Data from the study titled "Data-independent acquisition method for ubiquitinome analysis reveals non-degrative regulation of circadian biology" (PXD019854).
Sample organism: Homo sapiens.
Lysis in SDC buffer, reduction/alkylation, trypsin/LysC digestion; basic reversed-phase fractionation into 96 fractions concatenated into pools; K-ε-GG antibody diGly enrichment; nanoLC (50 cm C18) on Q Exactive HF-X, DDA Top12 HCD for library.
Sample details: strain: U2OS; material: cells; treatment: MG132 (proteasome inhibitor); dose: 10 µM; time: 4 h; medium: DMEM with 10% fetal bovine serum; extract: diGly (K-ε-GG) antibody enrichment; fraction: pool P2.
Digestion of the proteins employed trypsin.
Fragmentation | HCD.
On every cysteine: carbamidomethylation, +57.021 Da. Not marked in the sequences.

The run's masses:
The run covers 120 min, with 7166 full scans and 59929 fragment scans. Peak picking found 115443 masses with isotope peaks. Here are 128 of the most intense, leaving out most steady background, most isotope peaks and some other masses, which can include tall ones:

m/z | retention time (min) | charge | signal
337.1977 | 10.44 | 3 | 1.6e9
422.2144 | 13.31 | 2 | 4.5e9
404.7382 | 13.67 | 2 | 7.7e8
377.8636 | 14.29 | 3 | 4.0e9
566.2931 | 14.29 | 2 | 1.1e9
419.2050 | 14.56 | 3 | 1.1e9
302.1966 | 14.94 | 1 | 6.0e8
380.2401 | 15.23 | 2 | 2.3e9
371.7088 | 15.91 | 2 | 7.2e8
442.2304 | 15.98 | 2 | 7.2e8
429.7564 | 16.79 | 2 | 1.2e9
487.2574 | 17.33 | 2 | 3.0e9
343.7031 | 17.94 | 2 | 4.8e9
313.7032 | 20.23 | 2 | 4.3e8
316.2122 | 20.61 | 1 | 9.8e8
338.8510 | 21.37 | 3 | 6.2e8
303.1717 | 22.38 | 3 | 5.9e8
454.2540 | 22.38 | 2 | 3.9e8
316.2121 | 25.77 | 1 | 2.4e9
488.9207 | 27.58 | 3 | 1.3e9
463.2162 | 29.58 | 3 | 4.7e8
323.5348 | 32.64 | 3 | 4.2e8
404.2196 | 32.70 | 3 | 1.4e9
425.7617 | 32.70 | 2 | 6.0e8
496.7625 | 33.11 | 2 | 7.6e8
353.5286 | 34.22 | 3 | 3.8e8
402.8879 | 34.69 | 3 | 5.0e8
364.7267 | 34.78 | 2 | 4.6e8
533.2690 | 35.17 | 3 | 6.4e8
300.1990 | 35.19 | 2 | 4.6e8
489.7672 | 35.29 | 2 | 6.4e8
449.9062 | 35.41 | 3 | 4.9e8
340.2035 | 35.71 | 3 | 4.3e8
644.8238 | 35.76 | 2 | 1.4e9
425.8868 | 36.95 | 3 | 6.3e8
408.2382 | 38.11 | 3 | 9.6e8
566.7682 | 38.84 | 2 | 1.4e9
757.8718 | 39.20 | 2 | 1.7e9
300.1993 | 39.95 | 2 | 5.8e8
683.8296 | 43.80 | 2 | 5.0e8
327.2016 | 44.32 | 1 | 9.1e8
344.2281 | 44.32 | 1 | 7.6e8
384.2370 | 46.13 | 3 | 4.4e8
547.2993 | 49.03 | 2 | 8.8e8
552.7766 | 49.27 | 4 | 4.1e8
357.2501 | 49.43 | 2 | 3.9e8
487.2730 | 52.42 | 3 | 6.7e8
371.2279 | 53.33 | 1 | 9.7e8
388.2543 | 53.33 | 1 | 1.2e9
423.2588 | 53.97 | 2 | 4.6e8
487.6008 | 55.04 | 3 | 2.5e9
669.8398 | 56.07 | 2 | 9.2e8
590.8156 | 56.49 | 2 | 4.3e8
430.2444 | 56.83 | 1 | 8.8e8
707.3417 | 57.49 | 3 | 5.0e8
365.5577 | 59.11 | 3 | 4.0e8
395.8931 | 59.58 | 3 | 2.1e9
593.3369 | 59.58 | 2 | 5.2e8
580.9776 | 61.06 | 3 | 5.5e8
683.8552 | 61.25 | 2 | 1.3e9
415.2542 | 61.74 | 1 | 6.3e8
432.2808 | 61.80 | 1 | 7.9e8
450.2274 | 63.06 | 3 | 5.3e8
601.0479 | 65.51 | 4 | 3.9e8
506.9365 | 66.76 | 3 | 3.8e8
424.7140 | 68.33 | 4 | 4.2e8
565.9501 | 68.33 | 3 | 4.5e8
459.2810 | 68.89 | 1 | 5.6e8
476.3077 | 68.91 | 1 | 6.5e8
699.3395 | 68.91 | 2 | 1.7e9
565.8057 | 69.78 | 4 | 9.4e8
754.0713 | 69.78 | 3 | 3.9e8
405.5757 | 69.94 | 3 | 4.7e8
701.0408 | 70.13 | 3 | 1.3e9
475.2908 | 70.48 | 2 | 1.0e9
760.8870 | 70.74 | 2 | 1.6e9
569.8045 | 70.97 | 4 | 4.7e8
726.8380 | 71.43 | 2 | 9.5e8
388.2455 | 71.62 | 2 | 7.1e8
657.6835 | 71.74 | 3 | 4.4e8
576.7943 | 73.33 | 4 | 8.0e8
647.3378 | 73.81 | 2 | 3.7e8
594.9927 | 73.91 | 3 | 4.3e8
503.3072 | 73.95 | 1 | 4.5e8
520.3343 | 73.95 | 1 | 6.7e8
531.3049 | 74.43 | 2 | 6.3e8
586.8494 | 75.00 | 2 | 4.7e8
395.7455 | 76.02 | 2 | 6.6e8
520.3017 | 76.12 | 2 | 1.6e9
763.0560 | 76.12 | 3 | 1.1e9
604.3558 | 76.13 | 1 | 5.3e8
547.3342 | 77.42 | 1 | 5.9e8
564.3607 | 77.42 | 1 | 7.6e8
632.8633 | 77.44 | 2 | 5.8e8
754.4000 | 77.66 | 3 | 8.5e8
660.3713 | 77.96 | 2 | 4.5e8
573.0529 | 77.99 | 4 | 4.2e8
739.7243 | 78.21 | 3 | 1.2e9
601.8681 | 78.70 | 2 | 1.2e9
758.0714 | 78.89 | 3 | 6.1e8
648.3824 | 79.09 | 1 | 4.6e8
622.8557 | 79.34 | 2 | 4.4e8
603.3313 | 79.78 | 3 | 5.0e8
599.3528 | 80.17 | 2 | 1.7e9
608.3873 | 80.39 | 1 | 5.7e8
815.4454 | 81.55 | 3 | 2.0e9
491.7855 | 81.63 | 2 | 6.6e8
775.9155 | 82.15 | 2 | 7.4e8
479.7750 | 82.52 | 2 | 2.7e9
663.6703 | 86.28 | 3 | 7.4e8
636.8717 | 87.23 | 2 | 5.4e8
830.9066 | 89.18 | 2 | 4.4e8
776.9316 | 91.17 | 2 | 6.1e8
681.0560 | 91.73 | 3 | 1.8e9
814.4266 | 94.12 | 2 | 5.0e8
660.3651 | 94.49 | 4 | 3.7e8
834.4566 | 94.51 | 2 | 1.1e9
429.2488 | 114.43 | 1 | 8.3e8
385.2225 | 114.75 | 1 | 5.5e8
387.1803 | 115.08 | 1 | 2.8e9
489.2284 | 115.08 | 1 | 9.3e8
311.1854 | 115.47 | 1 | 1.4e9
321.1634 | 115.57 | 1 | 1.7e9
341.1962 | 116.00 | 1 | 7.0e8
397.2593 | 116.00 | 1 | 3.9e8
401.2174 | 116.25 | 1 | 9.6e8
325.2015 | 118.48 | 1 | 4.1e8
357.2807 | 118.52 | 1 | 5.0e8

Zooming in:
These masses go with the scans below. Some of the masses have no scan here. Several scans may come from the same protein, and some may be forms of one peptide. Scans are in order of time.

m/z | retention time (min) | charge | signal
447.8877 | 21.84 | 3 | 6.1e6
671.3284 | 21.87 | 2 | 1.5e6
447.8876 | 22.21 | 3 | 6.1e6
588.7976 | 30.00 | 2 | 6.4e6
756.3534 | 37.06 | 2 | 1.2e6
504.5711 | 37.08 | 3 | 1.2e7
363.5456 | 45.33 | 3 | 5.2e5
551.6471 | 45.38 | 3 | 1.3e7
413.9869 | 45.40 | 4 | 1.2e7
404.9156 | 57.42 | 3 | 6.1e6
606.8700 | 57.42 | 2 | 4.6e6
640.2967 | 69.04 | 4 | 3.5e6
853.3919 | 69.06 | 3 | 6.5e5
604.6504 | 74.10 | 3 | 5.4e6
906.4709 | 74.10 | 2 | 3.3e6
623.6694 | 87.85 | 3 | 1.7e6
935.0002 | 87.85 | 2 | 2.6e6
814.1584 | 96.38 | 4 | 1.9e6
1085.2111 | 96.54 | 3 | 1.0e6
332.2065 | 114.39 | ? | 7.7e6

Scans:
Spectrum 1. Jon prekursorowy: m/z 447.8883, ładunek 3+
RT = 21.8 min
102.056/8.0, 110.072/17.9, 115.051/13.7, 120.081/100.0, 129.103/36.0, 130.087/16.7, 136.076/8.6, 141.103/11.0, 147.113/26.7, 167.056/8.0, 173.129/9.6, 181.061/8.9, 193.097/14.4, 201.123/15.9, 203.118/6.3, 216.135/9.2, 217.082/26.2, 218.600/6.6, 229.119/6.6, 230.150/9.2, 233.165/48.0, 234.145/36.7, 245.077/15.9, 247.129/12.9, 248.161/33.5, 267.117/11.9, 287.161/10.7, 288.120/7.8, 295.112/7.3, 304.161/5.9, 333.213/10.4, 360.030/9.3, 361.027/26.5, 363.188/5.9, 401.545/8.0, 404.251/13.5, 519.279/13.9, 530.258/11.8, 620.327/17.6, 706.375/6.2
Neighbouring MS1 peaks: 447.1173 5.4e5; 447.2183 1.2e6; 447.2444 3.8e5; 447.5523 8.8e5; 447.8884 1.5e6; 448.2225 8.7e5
Suggested sequence: M(ox)FNK(gg)ATDAVSK (confidence 99%)
From: Sorting nexin-1 (SNX1, Q13596)
Fragment ions: 147.113 = y1; 234.145 = y2; 333.213 = y3; 404.251 = y4; 519.279 = y5; 620.327 = y6; 295.112 = b2; 129.103 = y1-H2O; 130.087 = y1-NH3; 216.135 = y2-H2O; 267.117 = a2; 288.120 = ATD internal; 530.258 = K(gg)ATD internal; 120.081 = imm(F)

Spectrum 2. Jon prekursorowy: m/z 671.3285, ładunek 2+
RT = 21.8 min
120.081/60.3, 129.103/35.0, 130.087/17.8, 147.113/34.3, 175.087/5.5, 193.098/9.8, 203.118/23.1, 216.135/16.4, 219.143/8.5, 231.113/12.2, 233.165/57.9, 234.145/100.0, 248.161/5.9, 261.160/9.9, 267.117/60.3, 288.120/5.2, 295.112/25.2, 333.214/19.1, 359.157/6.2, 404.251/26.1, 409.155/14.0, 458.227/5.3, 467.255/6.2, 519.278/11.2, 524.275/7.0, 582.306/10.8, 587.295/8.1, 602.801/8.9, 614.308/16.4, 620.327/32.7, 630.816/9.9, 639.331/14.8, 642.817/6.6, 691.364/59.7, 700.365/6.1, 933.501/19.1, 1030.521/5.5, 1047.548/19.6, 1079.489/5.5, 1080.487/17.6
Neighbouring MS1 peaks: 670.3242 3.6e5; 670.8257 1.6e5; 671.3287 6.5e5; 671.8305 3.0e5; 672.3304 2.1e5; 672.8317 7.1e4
The same neutral mass as scan 1, at another charge and at about the same time. Shared peaks include scan 1's b2, y1, y2, y3, y4, y5 and y6.
Suggested sequence: M(ox)FNK(gg)ATDAVSK (confidence 99%)
From: Sorting nexin-1 (SNX1, Q13596)
Fragment ions: 147.113 = y1; 234.145 = y2; 333.214 = y3; 404.251 = y4; 519.278 = y5; 620.327 = y6; 691.364 = y7; 933.501 = y8; 467.255 = y8(2+); 1047.548 = y9; 524.275 = y9(2+); 295.112 = b2; 409.155 = b3; 129.103 = y1-H2O; 130.087 = y1-NH3; 216.135 = y2-H2O; 1030.521 = y9-NH3; 231.113 = b2-CH4SO; 587.295 = b4-CH4SO; 267.117 = a2; 639.331 = precursor-CH4SO(2+); 288.120 = ATD internal; 359.157 = ATDA internal; 120.081 = imm(F)

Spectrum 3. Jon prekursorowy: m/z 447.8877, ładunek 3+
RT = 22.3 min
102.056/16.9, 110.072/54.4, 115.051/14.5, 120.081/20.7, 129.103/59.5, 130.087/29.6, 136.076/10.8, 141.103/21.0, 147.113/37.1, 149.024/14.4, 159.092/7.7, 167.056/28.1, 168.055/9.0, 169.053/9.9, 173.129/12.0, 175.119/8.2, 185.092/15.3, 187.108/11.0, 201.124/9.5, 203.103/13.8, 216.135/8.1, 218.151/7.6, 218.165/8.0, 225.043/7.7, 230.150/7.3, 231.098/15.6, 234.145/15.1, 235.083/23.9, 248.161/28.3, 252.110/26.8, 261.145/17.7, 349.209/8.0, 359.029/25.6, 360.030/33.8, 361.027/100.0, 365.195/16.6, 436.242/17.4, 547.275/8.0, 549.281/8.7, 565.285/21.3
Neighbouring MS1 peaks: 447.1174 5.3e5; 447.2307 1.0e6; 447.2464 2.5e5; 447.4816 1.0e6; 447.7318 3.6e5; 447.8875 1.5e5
Suggested sequence: M(ox)FNK(gg)ATDAVSK (confidence 60%)
From: Sorting nexin-1 (SNX1, Q13596), if the peptide is right
Fragment ions: 147.113 = y1; 234.145 = y2; 129.103 = y1-H2O; 130.087 = y1-NH3; 216.135 = y2-H2O; 120.081 = imm(F)

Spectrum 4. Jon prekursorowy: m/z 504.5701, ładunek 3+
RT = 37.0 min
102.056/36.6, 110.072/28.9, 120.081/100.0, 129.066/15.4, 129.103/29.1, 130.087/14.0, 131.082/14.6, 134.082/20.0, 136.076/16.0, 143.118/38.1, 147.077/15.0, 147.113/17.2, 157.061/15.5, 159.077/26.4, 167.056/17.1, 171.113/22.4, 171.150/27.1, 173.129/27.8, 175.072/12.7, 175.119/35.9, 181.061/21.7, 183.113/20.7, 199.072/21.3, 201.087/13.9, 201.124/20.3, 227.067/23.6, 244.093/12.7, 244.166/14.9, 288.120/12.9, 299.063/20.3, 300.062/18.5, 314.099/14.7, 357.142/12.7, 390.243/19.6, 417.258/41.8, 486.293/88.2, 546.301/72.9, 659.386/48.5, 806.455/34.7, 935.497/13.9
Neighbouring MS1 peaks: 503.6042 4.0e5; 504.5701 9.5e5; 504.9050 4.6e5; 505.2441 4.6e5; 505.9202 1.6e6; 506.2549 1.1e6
Suggested sequence: EDSSSAEFLEK(gg)R (confidence 99%)
From: Sorting nexin-1 (SNX1, Q13596)
Fragment ions: 175.119 = y1; 417.258 = y2; 546.301 = y3; 659.386 = y4; 806.455 = y5; 935.497 = y6; 227.067 = b2-H2O; 314.099 = b3-H2O; 102.056 = a1; 288.120 = SAE internal; 120.081 = imm(F)

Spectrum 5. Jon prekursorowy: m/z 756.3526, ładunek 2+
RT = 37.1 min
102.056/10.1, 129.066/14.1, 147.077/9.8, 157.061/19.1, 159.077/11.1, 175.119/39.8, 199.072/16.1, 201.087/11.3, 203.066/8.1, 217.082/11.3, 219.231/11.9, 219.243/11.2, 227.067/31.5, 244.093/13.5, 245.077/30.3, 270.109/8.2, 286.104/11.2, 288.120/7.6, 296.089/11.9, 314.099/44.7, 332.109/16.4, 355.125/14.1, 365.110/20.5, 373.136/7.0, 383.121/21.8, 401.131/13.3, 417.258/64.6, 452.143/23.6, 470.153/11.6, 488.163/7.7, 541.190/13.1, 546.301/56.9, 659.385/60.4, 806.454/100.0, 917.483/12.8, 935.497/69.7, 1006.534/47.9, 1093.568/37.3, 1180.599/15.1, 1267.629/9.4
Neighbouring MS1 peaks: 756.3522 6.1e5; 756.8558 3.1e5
Same neutral mass as scan 4, in a different charge state and at about the same time. Recurring here: scan 4's y1, y2, y3, y4, y5 and y6.
Suggested sequence: EDSSSAEFLEK(gg)R (confidence 99%)
From: Sorting nexin-1 (SNX1, Q13596)
Fragment ions: 175.119 = y1; 417.258 = y2; 546.301 = y3; 659.385 = y4; 806.454 = y5; 935.497 = y6; 1006.534 = y7; 1093.568 = y8; 1180.599 = y9; 1267.629 = y10; 245.077 = b2; 332.109 = b3; 917.483 = y6-H2O; 227.067 = b2-H2O; 314.099 = b3-H2O; 401.131 = b4-H2O; 488.163 = b5-H2O; 102.056 = a1; 217.082 = a2; 159.077 = SA internal; 201.087 = AE internal; 203.066 = DS internal; 270.109 = SAE-H2O internal; 288.120 = SAE internal

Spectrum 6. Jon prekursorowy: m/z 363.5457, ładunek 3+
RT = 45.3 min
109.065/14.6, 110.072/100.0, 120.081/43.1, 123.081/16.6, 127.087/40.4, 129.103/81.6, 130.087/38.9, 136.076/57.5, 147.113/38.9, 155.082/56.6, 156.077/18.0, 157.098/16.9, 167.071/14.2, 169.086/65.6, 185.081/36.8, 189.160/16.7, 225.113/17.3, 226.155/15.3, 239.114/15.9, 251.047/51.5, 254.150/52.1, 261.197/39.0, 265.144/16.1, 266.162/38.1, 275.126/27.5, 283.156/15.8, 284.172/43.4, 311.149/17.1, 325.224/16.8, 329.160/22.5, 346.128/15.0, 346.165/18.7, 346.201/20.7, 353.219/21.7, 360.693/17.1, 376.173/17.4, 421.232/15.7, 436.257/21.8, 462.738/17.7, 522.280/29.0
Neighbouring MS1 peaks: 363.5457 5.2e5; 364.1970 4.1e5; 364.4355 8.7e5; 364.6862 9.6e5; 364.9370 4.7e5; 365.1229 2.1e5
Suggested sequence: PGVVTITHHK (confidence 99%)
From: Oxysterol-binding protein-related protein 10 (OSBPL10, Q9BXB5)
Fragment ions: 147.113 = y1; 284.172 = y2; 421.232 = y3; 522.280 = y4; 155.082 = b2; 254.150 = b3; 353.219 = b4; 129.103 = y1-H2O; 130.087 = y1-NH3; 266.162 = y2-H2O; 436.257 = b5-H2O; 127.087 = a2; 226.155 = a3; 325.224 = a4; 376.173 = THH internal; 110.072 = imm(H)

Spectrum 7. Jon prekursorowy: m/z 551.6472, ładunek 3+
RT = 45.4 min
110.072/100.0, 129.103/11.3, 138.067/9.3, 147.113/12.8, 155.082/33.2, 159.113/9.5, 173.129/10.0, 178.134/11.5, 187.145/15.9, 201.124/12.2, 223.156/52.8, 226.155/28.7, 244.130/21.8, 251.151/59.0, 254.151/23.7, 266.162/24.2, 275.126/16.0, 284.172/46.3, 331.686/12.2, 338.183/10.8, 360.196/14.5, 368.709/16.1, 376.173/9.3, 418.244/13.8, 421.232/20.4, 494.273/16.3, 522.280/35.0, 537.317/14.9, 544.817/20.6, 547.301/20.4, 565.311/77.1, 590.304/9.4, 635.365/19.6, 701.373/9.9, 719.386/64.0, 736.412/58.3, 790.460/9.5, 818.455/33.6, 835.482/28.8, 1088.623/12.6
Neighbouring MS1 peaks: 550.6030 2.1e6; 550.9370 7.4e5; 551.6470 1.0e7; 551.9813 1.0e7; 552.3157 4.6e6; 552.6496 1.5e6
Relative to scan 6, this peptide measures about 564.30 Da heavier. Shared peaks include scan 6's y1, y2, y3 and y4. Moved by the same mass: scan 6's b2 to 719.386 (b8 here), b3 to 818.455 (b9 here).
Suggested sequence: HLSVGAPGVVTITHHK (confidence 99%)
From: Oxysterol-binding protein-related protein 10 (OSBPL10, Q9BXB5)
Fragment ions: 147.113 = y1; 284.172 = y2; 421.232 = y3; 522.280 = y4; 635.365 = y5; 736.412 = y6; 368.709 = y6(2+); 835.482 = y7; 418.244 = y7(2+); 1088.623 = y10; 544.817 = y10(2+); 251.151 = b2; 338.183 = b3; 494.273 = b5; 565.311 = b6; 331.686 = b7(2+); 719.386 = b8; 360.196 = b8(2+); 818.455 = b9; 129.103 = y1-H2O; 266.162 = y2-H2O; 547.301 = b6-H2O; 701.373 = b8-H2O; 223.156 = a2; 537.317 = a6; 790.460 = a9; 155.082 = PG internal; 173.129 = LS-CO internal; 201.124 = LS internal; 244.130 = SVG internal; 254.151 = PGV internal; 275.126 = HH internal; 376.173 = THH internal; 110.072 = imm(H)

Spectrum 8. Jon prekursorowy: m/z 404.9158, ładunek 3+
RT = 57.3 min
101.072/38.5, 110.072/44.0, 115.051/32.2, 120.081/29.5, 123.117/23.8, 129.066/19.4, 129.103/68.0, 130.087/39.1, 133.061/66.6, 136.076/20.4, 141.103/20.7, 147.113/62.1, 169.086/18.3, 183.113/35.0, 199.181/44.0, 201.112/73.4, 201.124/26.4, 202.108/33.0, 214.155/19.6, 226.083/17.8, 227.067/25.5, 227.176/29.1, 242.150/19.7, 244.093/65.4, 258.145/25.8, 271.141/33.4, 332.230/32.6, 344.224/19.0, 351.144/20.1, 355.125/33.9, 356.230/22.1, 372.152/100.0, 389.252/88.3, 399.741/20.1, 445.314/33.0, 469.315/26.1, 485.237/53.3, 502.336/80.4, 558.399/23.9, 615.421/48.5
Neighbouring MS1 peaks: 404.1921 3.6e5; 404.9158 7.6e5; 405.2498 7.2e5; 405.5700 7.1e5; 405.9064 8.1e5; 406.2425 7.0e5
Suggested sequence: DQQLLLLK(gg)K (confidence 99%)
From: Acyl-CoA:lysophosphatidylglycerol acyltransferase 1 (LPGAT1, Q92604)
Fragment ions: 147.113 = y1; 389.252 = y2; 502.336 = y3; 615.421 = y4; 244.093 = b2; 372.152 = b3; 485.237 = b4; 129.103 = y1-H2O; 130.087 = y1-NH3; 226.083 = b2-H2O; 227.067 = b2-NH3; 355.125 = b3-NH3; 199.181 = LL-CO internal; 214.155 = QL-CO internal; 227.176 = LL internal; 242.150 = QL internal; 356.230 = LK(gg) internal; 469.315 = LLK(gg) internal; 101.072 = imm(Q)

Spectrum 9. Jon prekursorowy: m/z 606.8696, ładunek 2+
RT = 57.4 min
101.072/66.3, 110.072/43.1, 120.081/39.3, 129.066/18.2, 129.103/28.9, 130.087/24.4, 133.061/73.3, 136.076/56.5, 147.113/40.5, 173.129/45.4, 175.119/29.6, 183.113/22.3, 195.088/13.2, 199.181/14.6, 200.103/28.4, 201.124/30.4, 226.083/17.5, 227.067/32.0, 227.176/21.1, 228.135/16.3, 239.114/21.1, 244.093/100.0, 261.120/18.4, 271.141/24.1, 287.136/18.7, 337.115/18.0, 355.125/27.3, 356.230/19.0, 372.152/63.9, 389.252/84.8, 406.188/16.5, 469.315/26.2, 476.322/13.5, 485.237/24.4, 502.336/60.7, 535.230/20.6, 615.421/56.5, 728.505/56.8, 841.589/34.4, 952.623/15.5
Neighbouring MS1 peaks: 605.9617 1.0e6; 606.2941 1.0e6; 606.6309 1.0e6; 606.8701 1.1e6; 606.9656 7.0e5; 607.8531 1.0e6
Same neutral mass as scan 8, in a different charge state and at about the same time. Recurring here: that scan's b2, b3, b4, y1, y2, y3 and y4.
Suggested sequence: DQQLLLLK(gg)K (confidence 99%)
From: Acyl-CoA:lysophosphatidylglycerol acyltransferase 1 (LPGAT1, Q92604)
Fragment ions: 147.113 = y1; 389.252 = y2; 502.336 = y3; 615.421 = y4; 728.505 = y5; 841.589 = y6; 244.093 = b2; 372.152 = b3; 485.237 = b4; 129.103 = y1-H2O; 130.087 = y1-NH3; 952.623 = y7-NH3; 226.083 = b2-H2O; 227.067 = b2-NH3; 355.125 = b3-NH3; 199.181 = LL-CO internal; 227.176 = LL internal; 356.230 = LK(gg) internal; 469.315 = LLK(gg) internal; 101.072 = imm(Q)

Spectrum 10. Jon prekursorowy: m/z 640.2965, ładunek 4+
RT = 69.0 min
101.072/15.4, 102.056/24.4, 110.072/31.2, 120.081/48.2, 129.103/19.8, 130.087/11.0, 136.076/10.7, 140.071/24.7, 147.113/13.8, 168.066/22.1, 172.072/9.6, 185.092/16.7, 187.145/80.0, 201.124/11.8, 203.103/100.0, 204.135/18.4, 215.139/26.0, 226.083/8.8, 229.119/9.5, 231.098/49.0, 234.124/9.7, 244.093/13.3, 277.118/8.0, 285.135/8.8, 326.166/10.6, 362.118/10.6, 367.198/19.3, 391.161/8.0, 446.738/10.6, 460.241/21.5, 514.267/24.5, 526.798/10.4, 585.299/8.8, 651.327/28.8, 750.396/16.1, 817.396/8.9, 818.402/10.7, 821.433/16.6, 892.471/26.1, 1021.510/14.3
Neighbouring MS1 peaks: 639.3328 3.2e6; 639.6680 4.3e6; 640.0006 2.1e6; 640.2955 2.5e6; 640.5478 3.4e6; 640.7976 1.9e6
Suggested sequence: TEGNEQM(ox)K(gg)VENFEAAVHFYGK (confidence 99%)
From: Small glutamine-rich tetratricopeptide repeat-containing protein alpha (SGTA, O43765)
Fragment ions: 147.113 = y1; 204.135 = y2; 367.198 = y3; 514.267 = y4; 651.327 = y5; 326.166 = y5(2+); 750.396 = y6; 821.433 = y7; 892.471 = y8; 446.738 = y8(2+); 1021.510 = y9; 231.098 = b2; 129.103 = y1-H2O; 130.087 = y1-NH3; 203.103 = a2; 172.072 = GN internal; 201.124 = VE-CO internal; 226.083 = NE-H2O internal; 229.119 = VE internal; 244.093 = NE internal; 277.118 = FE internal; 285.135 = HF internal; 391.161 = ENF internal; 585.299 = K(gg)VEN internal; 101.072 = imm(Q); 102.056 = imm(E); 110.072 = imm(H); 120.081 = imm(F); 136.076 = imm(Y)

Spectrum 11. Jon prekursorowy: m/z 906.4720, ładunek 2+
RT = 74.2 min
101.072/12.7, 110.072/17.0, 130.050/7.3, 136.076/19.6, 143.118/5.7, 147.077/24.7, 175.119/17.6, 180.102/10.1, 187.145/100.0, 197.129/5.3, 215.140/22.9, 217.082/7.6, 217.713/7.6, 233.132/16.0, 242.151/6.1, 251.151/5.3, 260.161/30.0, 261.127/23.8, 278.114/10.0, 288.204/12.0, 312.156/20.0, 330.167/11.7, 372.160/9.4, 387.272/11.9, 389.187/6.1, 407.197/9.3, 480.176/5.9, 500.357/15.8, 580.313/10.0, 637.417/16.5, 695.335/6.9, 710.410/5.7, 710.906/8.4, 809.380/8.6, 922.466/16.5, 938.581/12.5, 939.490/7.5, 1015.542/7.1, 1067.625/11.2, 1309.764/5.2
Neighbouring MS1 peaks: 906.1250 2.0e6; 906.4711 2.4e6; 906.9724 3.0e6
Suggested sequence: DTILHDNLK(gg)QLM(ox)LQ (confidence 99%)
From: Guanine nucleotide-binding protein subunit alpha-13 (GNA13, Q14344)
Fragment ions: 147.077 = y1; 260.161 = y2; 407.197 = y3; 217.082 = b2; 330.167 = b3; 580.313 = b5; 695.335 = b6; 809.380 = b7; 922.466 = b8; 130.050 = y1-NH3; 242.151 = y2-H2O; 389.187 = y3-H2O; 312.156 = b3-H2O; 101.072 = imm(Q); 110.072 = imm(H)

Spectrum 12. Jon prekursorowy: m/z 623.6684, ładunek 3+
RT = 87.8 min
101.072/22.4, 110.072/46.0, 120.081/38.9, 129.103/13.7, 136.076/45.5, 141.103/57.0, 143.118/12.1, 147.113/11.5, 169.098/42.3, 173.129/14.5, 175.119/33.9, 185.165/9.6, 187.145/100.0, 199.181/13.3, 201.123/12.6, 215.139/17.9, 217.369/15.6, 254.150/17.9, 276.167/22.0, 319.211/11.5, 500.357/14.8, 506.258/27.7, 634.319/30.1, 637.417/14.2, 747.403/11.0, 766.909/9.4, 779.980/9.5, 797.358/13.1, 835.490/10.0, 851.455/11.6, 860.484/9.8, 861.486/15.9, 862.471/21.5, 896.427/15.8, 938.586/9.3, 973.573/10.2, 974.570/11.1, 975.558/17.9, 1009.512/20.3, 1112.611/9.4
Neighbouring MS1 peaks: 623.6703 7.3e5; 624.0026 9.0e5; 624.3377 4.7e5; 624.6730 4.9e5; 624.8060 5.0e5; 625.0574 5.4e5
Suggested sequence: (pyro)-QSISNFHVLLLQTETR (confidence 99%)
From: Formin-binding protein 4 (FNBP4, Q8N3X1)
Fragment ions: 175.119 = y1; 276.167 = y2; 506.258 = y4; 634.319 = y5; 747.403 = y6; 860.484 = y7; 973.573 = y8; 797.358 = b7; 896.427 = b8; 1009.512 = b9; 101.072 = imm(Q); 110.072 = imm(H); 120.081 = imm(F); 974.570 = y8 isotope

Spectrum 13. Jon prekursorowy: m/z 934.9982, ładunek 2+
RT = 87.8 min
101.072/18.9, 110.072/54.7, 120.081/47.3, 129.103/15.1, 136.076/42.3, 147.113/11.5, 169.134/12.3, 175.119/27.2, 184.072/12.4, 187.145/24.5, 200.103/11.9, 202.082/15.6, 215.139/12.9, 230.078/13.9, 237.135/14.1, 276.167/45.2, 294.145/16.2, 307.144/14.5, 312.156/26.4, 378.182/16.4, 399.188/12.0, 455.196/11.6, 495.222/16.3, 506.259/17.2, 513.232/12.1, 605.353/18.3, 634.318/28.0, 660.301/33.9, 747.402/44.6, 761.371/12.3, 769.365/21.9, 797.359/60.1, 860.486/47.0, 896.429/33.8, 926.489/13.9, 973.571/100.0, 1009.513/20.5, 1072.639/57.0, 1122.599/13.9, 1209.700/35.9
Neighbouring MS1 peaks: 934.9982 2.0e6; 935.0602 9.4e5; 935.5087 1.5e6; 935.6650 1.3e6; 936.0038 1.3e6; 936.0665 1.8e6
The same neutral mass as scan 12, in a different charge state and at about the same time. Shared peaks include scan 12's b9, y1, y2, y4, y5, y6, y7 and y8.
Suggested sequence: (pyro)-QSISNFHVLLLQTETR (confidence 99%)
From: Formin-binding protein 4 (FNBP4, Q8N3X1)
Fragment ions: 175.119 = y1; 276.167 = y2; 506.259 = y4; 634.318 = y5; 747.402 = y6; 860.486 = y7; 973.571 = y8; 1072.639 = y9; 1209.700 = y10; 605.353 = y10(2+); 312.156 = b3; 399.188 = b4; 513.232 = b5; 660.301 = b6; 797.359 = b7; 896.429 = b8; 1009.513 = b9; 1122.599 = b10; 294.145 = b3-H2O; 495.222 = b5-H2O; 769.365 = a7; 926.489 = precursor-NH3(2+); 184.072 = SN-H2O internal; 202.082 = SN internal; 237.135 = HV internal; 101.072 = imm(Q); 110.072 = imm(H); 120.081 = imm(F)

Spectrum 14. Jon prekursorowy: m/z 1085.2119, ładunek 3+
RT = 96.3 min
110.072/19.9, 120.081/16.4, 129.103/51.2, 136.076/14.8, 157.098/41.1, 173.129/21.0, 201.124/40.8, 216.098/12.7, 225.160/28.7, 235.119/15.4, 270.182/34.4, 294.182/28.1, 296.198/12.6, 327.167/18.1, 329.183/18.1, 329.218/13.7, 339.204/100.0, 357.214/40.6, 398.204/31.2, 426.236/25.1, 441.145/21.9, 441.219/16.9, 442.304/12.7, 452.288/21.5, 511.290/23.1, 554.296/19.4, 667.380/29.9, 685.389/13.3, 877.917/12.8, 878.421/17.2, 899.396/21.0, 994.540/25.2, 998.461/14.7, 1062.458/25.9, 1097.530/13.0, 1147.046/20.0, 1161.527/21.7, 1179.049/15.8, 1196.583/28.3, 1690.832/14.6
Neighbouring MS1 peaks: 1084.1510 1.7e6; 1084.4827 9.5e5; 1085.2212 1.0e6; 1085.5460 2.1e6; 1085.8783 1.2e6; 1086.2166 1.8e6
Suggested sequence: GVLSLSGAIVSLSDEAPHM(ox)LVVYSANGEM(ox)FK (confidence 90%)
From: Oxysterol-binding protein-related protein 10 (OSBPL10, Q9BXB5)
Fragment ions: 294.182 = y2; 441.219 = y3; 899.396 = y8; 1062.458 = y9; 1161.527 = y10; 877.917 = y15(2+); 1179.049 = y21(2+); 157.098 = b2; 270.182 = b3; 357.214 = b4; 685.389 = b8; 998.461 = y9-CH4SO; 1097.530 = y10-CH4SO; 1690.832 = y15-CH4SO; 1147.046 = y21-CH4SO(2+); 339.204 = b4-H2O; 452.288 = b5-H2O; 667.380 = b8-H2O; 129.103 = a2; 329.218 = a4; 173.129 = LS-CO internal; 201.124 = LS internal; 216.098 = SGA internal; 235.119 = PH internal; 329.183 = LSGA internal; 110.072 = imm(H); 120.081 = imm(F); 136.076 = imm(Y); 878.421 = y15(2+) isotope

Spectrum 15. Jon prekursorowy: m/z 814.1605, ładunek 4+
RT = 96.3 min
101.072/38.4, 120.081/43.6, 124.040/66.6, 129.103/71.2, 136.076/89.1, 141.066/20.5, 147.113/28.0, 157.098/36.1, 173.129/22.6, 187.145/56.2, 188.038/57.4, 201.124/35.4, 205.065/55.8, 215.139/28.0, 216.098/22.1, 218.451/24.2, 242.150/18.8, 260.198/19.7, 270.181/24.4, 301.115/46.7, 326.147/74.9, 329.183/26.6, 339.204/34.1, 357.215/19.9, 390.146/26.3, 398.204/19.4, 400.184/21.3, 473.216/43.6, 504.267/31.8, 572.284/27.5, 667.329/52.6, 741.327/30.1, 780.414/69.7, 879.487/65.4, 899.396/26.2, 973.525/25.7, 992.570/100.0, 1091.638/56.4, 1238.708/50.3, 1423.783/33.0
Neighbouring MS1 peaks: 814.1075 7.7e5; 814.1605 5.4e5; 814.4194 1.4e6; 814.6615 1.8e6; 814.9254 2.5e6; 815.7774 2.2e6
Same neutral mass as scan 14, in a different charge state and at about the same time. Shared peaks include that scan's b2, b3, b4 and y8.
Suggested sequence: GVLSLSGAIVSLSDEAPHM(ox)LVVYSANGEM(ox)FK (confidence 60%)
From: Oxysterol-binding protein-related protein 10 (OSBPL10, Q9BXB5), if the peptide is right
Fragment ions: 147.113 = y1; 741.327 = y6; 899.396 = y8; 157.098 = b2; 270.181 = b3; 357.215 = b4; 339.204 = b4-H2O; 129.103 = a2; 216.098 = SGA internal; 242.150 = GAI internal; 301.115 = NGE internal; 329.183 = LSGA internal; 120.081 = imm(F); 136.076 = imm(Y)
Apparently also in the isolation window: GM(ox)GGAFVLVLYDEIK, charge 2, m/z 814.43; its peaks: 205.065 = b2; 260.198 = y2; 390.146 = b5; 504.267 = y4; 667.329 = y5; 780.414 = y6; 879.487 = y7; 992.570 = y8; 1091.638 = y9; 1238.708 = y10; 1423.783 = y13

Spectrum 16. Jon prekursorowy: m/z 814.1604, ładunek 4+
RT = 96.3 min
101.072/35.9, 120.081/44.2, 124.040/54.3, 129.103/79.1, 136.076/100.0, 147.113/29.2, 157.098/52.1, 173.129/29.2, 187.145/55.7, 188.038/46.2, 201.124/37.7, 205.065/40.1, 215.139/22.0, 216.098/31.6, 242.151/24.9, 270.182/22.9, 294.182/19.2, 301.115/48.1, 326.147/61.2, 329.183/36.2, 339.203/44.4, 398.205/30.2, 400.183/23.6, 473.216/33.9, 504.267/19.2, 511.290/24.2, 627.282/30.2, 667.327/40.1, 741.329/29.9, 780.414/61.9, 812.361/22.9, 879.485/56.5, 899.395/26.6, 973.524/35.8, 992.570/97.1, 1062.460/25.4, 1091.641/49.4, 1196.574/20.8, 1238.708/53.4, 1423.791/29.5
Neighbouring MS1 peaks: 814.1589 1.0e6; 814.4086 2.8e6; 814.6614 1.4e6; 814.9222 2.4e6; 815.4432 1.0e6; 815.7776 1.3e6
The same neutral mass as scan 14, at another charge and at about the same time. The peaks in common include that scan's b2, b3, y2, y8 and y9.
Suggested sequence: GVLSLSGAIVSLSDEAPHM(ox)LVVYSANGEM(ox)FK (confidence 90%)
From: Oxysterol-binding protein-related protein 10 (OSBPL10, Q9BXB5)
Fragment ions: 147.113 = y1; 294.182 = y2; 627.282 = y5; 741.329 = y6; 812.361 = y7; 899.395 = y8; 1062.460 = y9; 157.098 = b2; 270.182 = b3; 339.203 = b4-H2O; 129.103 = a2; 216.098 = SGA internal; 242.151 = GAI internal; 301.115 = NGE internal; 329.183 = LSGA internal; 120.081 = imm(F); 136.076 = imm(Y)
Apparently also in the isolation window: GM(ox)GGAFVLVLYDEIK, charge 2, m/z 814.43; its peaks: 205.065 = b2; 504.267 = y4; 667.327 = y5; 780.414 = y6; 879.485 = y7; 992.570 = y8; 1091.641 = y9; 1238.708 = y10; 1423.791 = y13

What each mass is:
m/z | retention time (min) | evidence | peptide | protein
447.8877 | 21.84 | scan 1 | M(ox)FNK(gg)ATDAVSK | SNX1
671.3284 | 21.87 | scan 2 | M(ox)FNK(gg)ATDAVSK | SNX1
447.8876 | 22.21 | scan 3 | M(ox)FNK(gg)ATDAVSK (uncertain) | SNX1, if the peptide is right
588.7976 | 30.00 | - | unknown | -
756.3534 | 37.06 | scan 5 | EDSSSAEFLEK(gg)R | SNX1
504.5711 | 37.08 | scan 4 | EDSSSAEFLEK(gg)R | SNX1
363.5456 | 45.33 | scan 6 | PGVVTITHHK | OSBPL10
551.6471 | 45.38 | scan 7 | HLSVGAPGVVTITHHK | OSBPL10
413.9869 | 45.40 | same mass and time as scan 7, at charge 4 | HLSVGAPGVVTITHHK | OSBPL10
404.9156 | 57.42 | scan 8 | DQQLLLLK(gg)K | LPGAT1
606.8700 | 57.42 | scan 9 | DQQLLLLK(gg)K | LPGAT1
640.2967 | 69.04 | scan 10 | TEGNEQM(ox)K(gg)VENFEAAVHFYGK | SGTA
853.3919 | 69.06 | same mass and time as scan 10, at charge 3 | TEGNEQM(ox)K(gg)VENFEAAVHFYGK | SGTA
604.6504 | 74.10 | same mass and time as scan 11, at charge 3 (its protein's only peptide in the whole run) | DTILHDNLK(gg)QLM(ox)LQ | GNA13 (rests on one peptide)
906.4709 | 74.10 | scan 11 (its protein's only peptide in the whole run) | DTILHDNLK(gg)QLM(ox)LQ | GNA13 (rests on one peptide)
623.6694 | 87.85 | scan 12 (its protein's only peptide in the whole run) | (pyro)-QSISNFHVLLLQTETR | FNBP4 (rests on one peptide)
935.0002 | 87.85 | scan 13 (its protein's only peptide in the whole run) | (pyro)-QSISNFHVLLLQTETR | FNBP4 (rests on one peptide)
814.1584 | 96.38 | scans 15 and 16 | GVLSLSGAIVSLSDEAPHM(ox)LVVYSANGEM(ox)FK | OSBPL10
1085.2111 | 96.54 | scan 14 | GVLSLSGAIVSLSDEAPHM(ox)LVVYSANGEM(ox)FK | OSBPL10
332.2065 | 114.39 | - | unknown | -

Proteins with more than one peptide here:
- Scans 1, 2, 4 and 5: 2 peptides of Sorting nexin-1 (SNX1, Q13596). These scans cover residues 227-238 and 287-297 of its 522 residues. Scan 3 may belong here too.
- Scans 6, 7, 14 and 16: 3 peptides of Oxysterol-binding protein-related protein 10 (OSBPL10, Q9BXB5). These scans cover residues 120-150 and 207-222 of its 764 residues. Scan 15 may belong here too.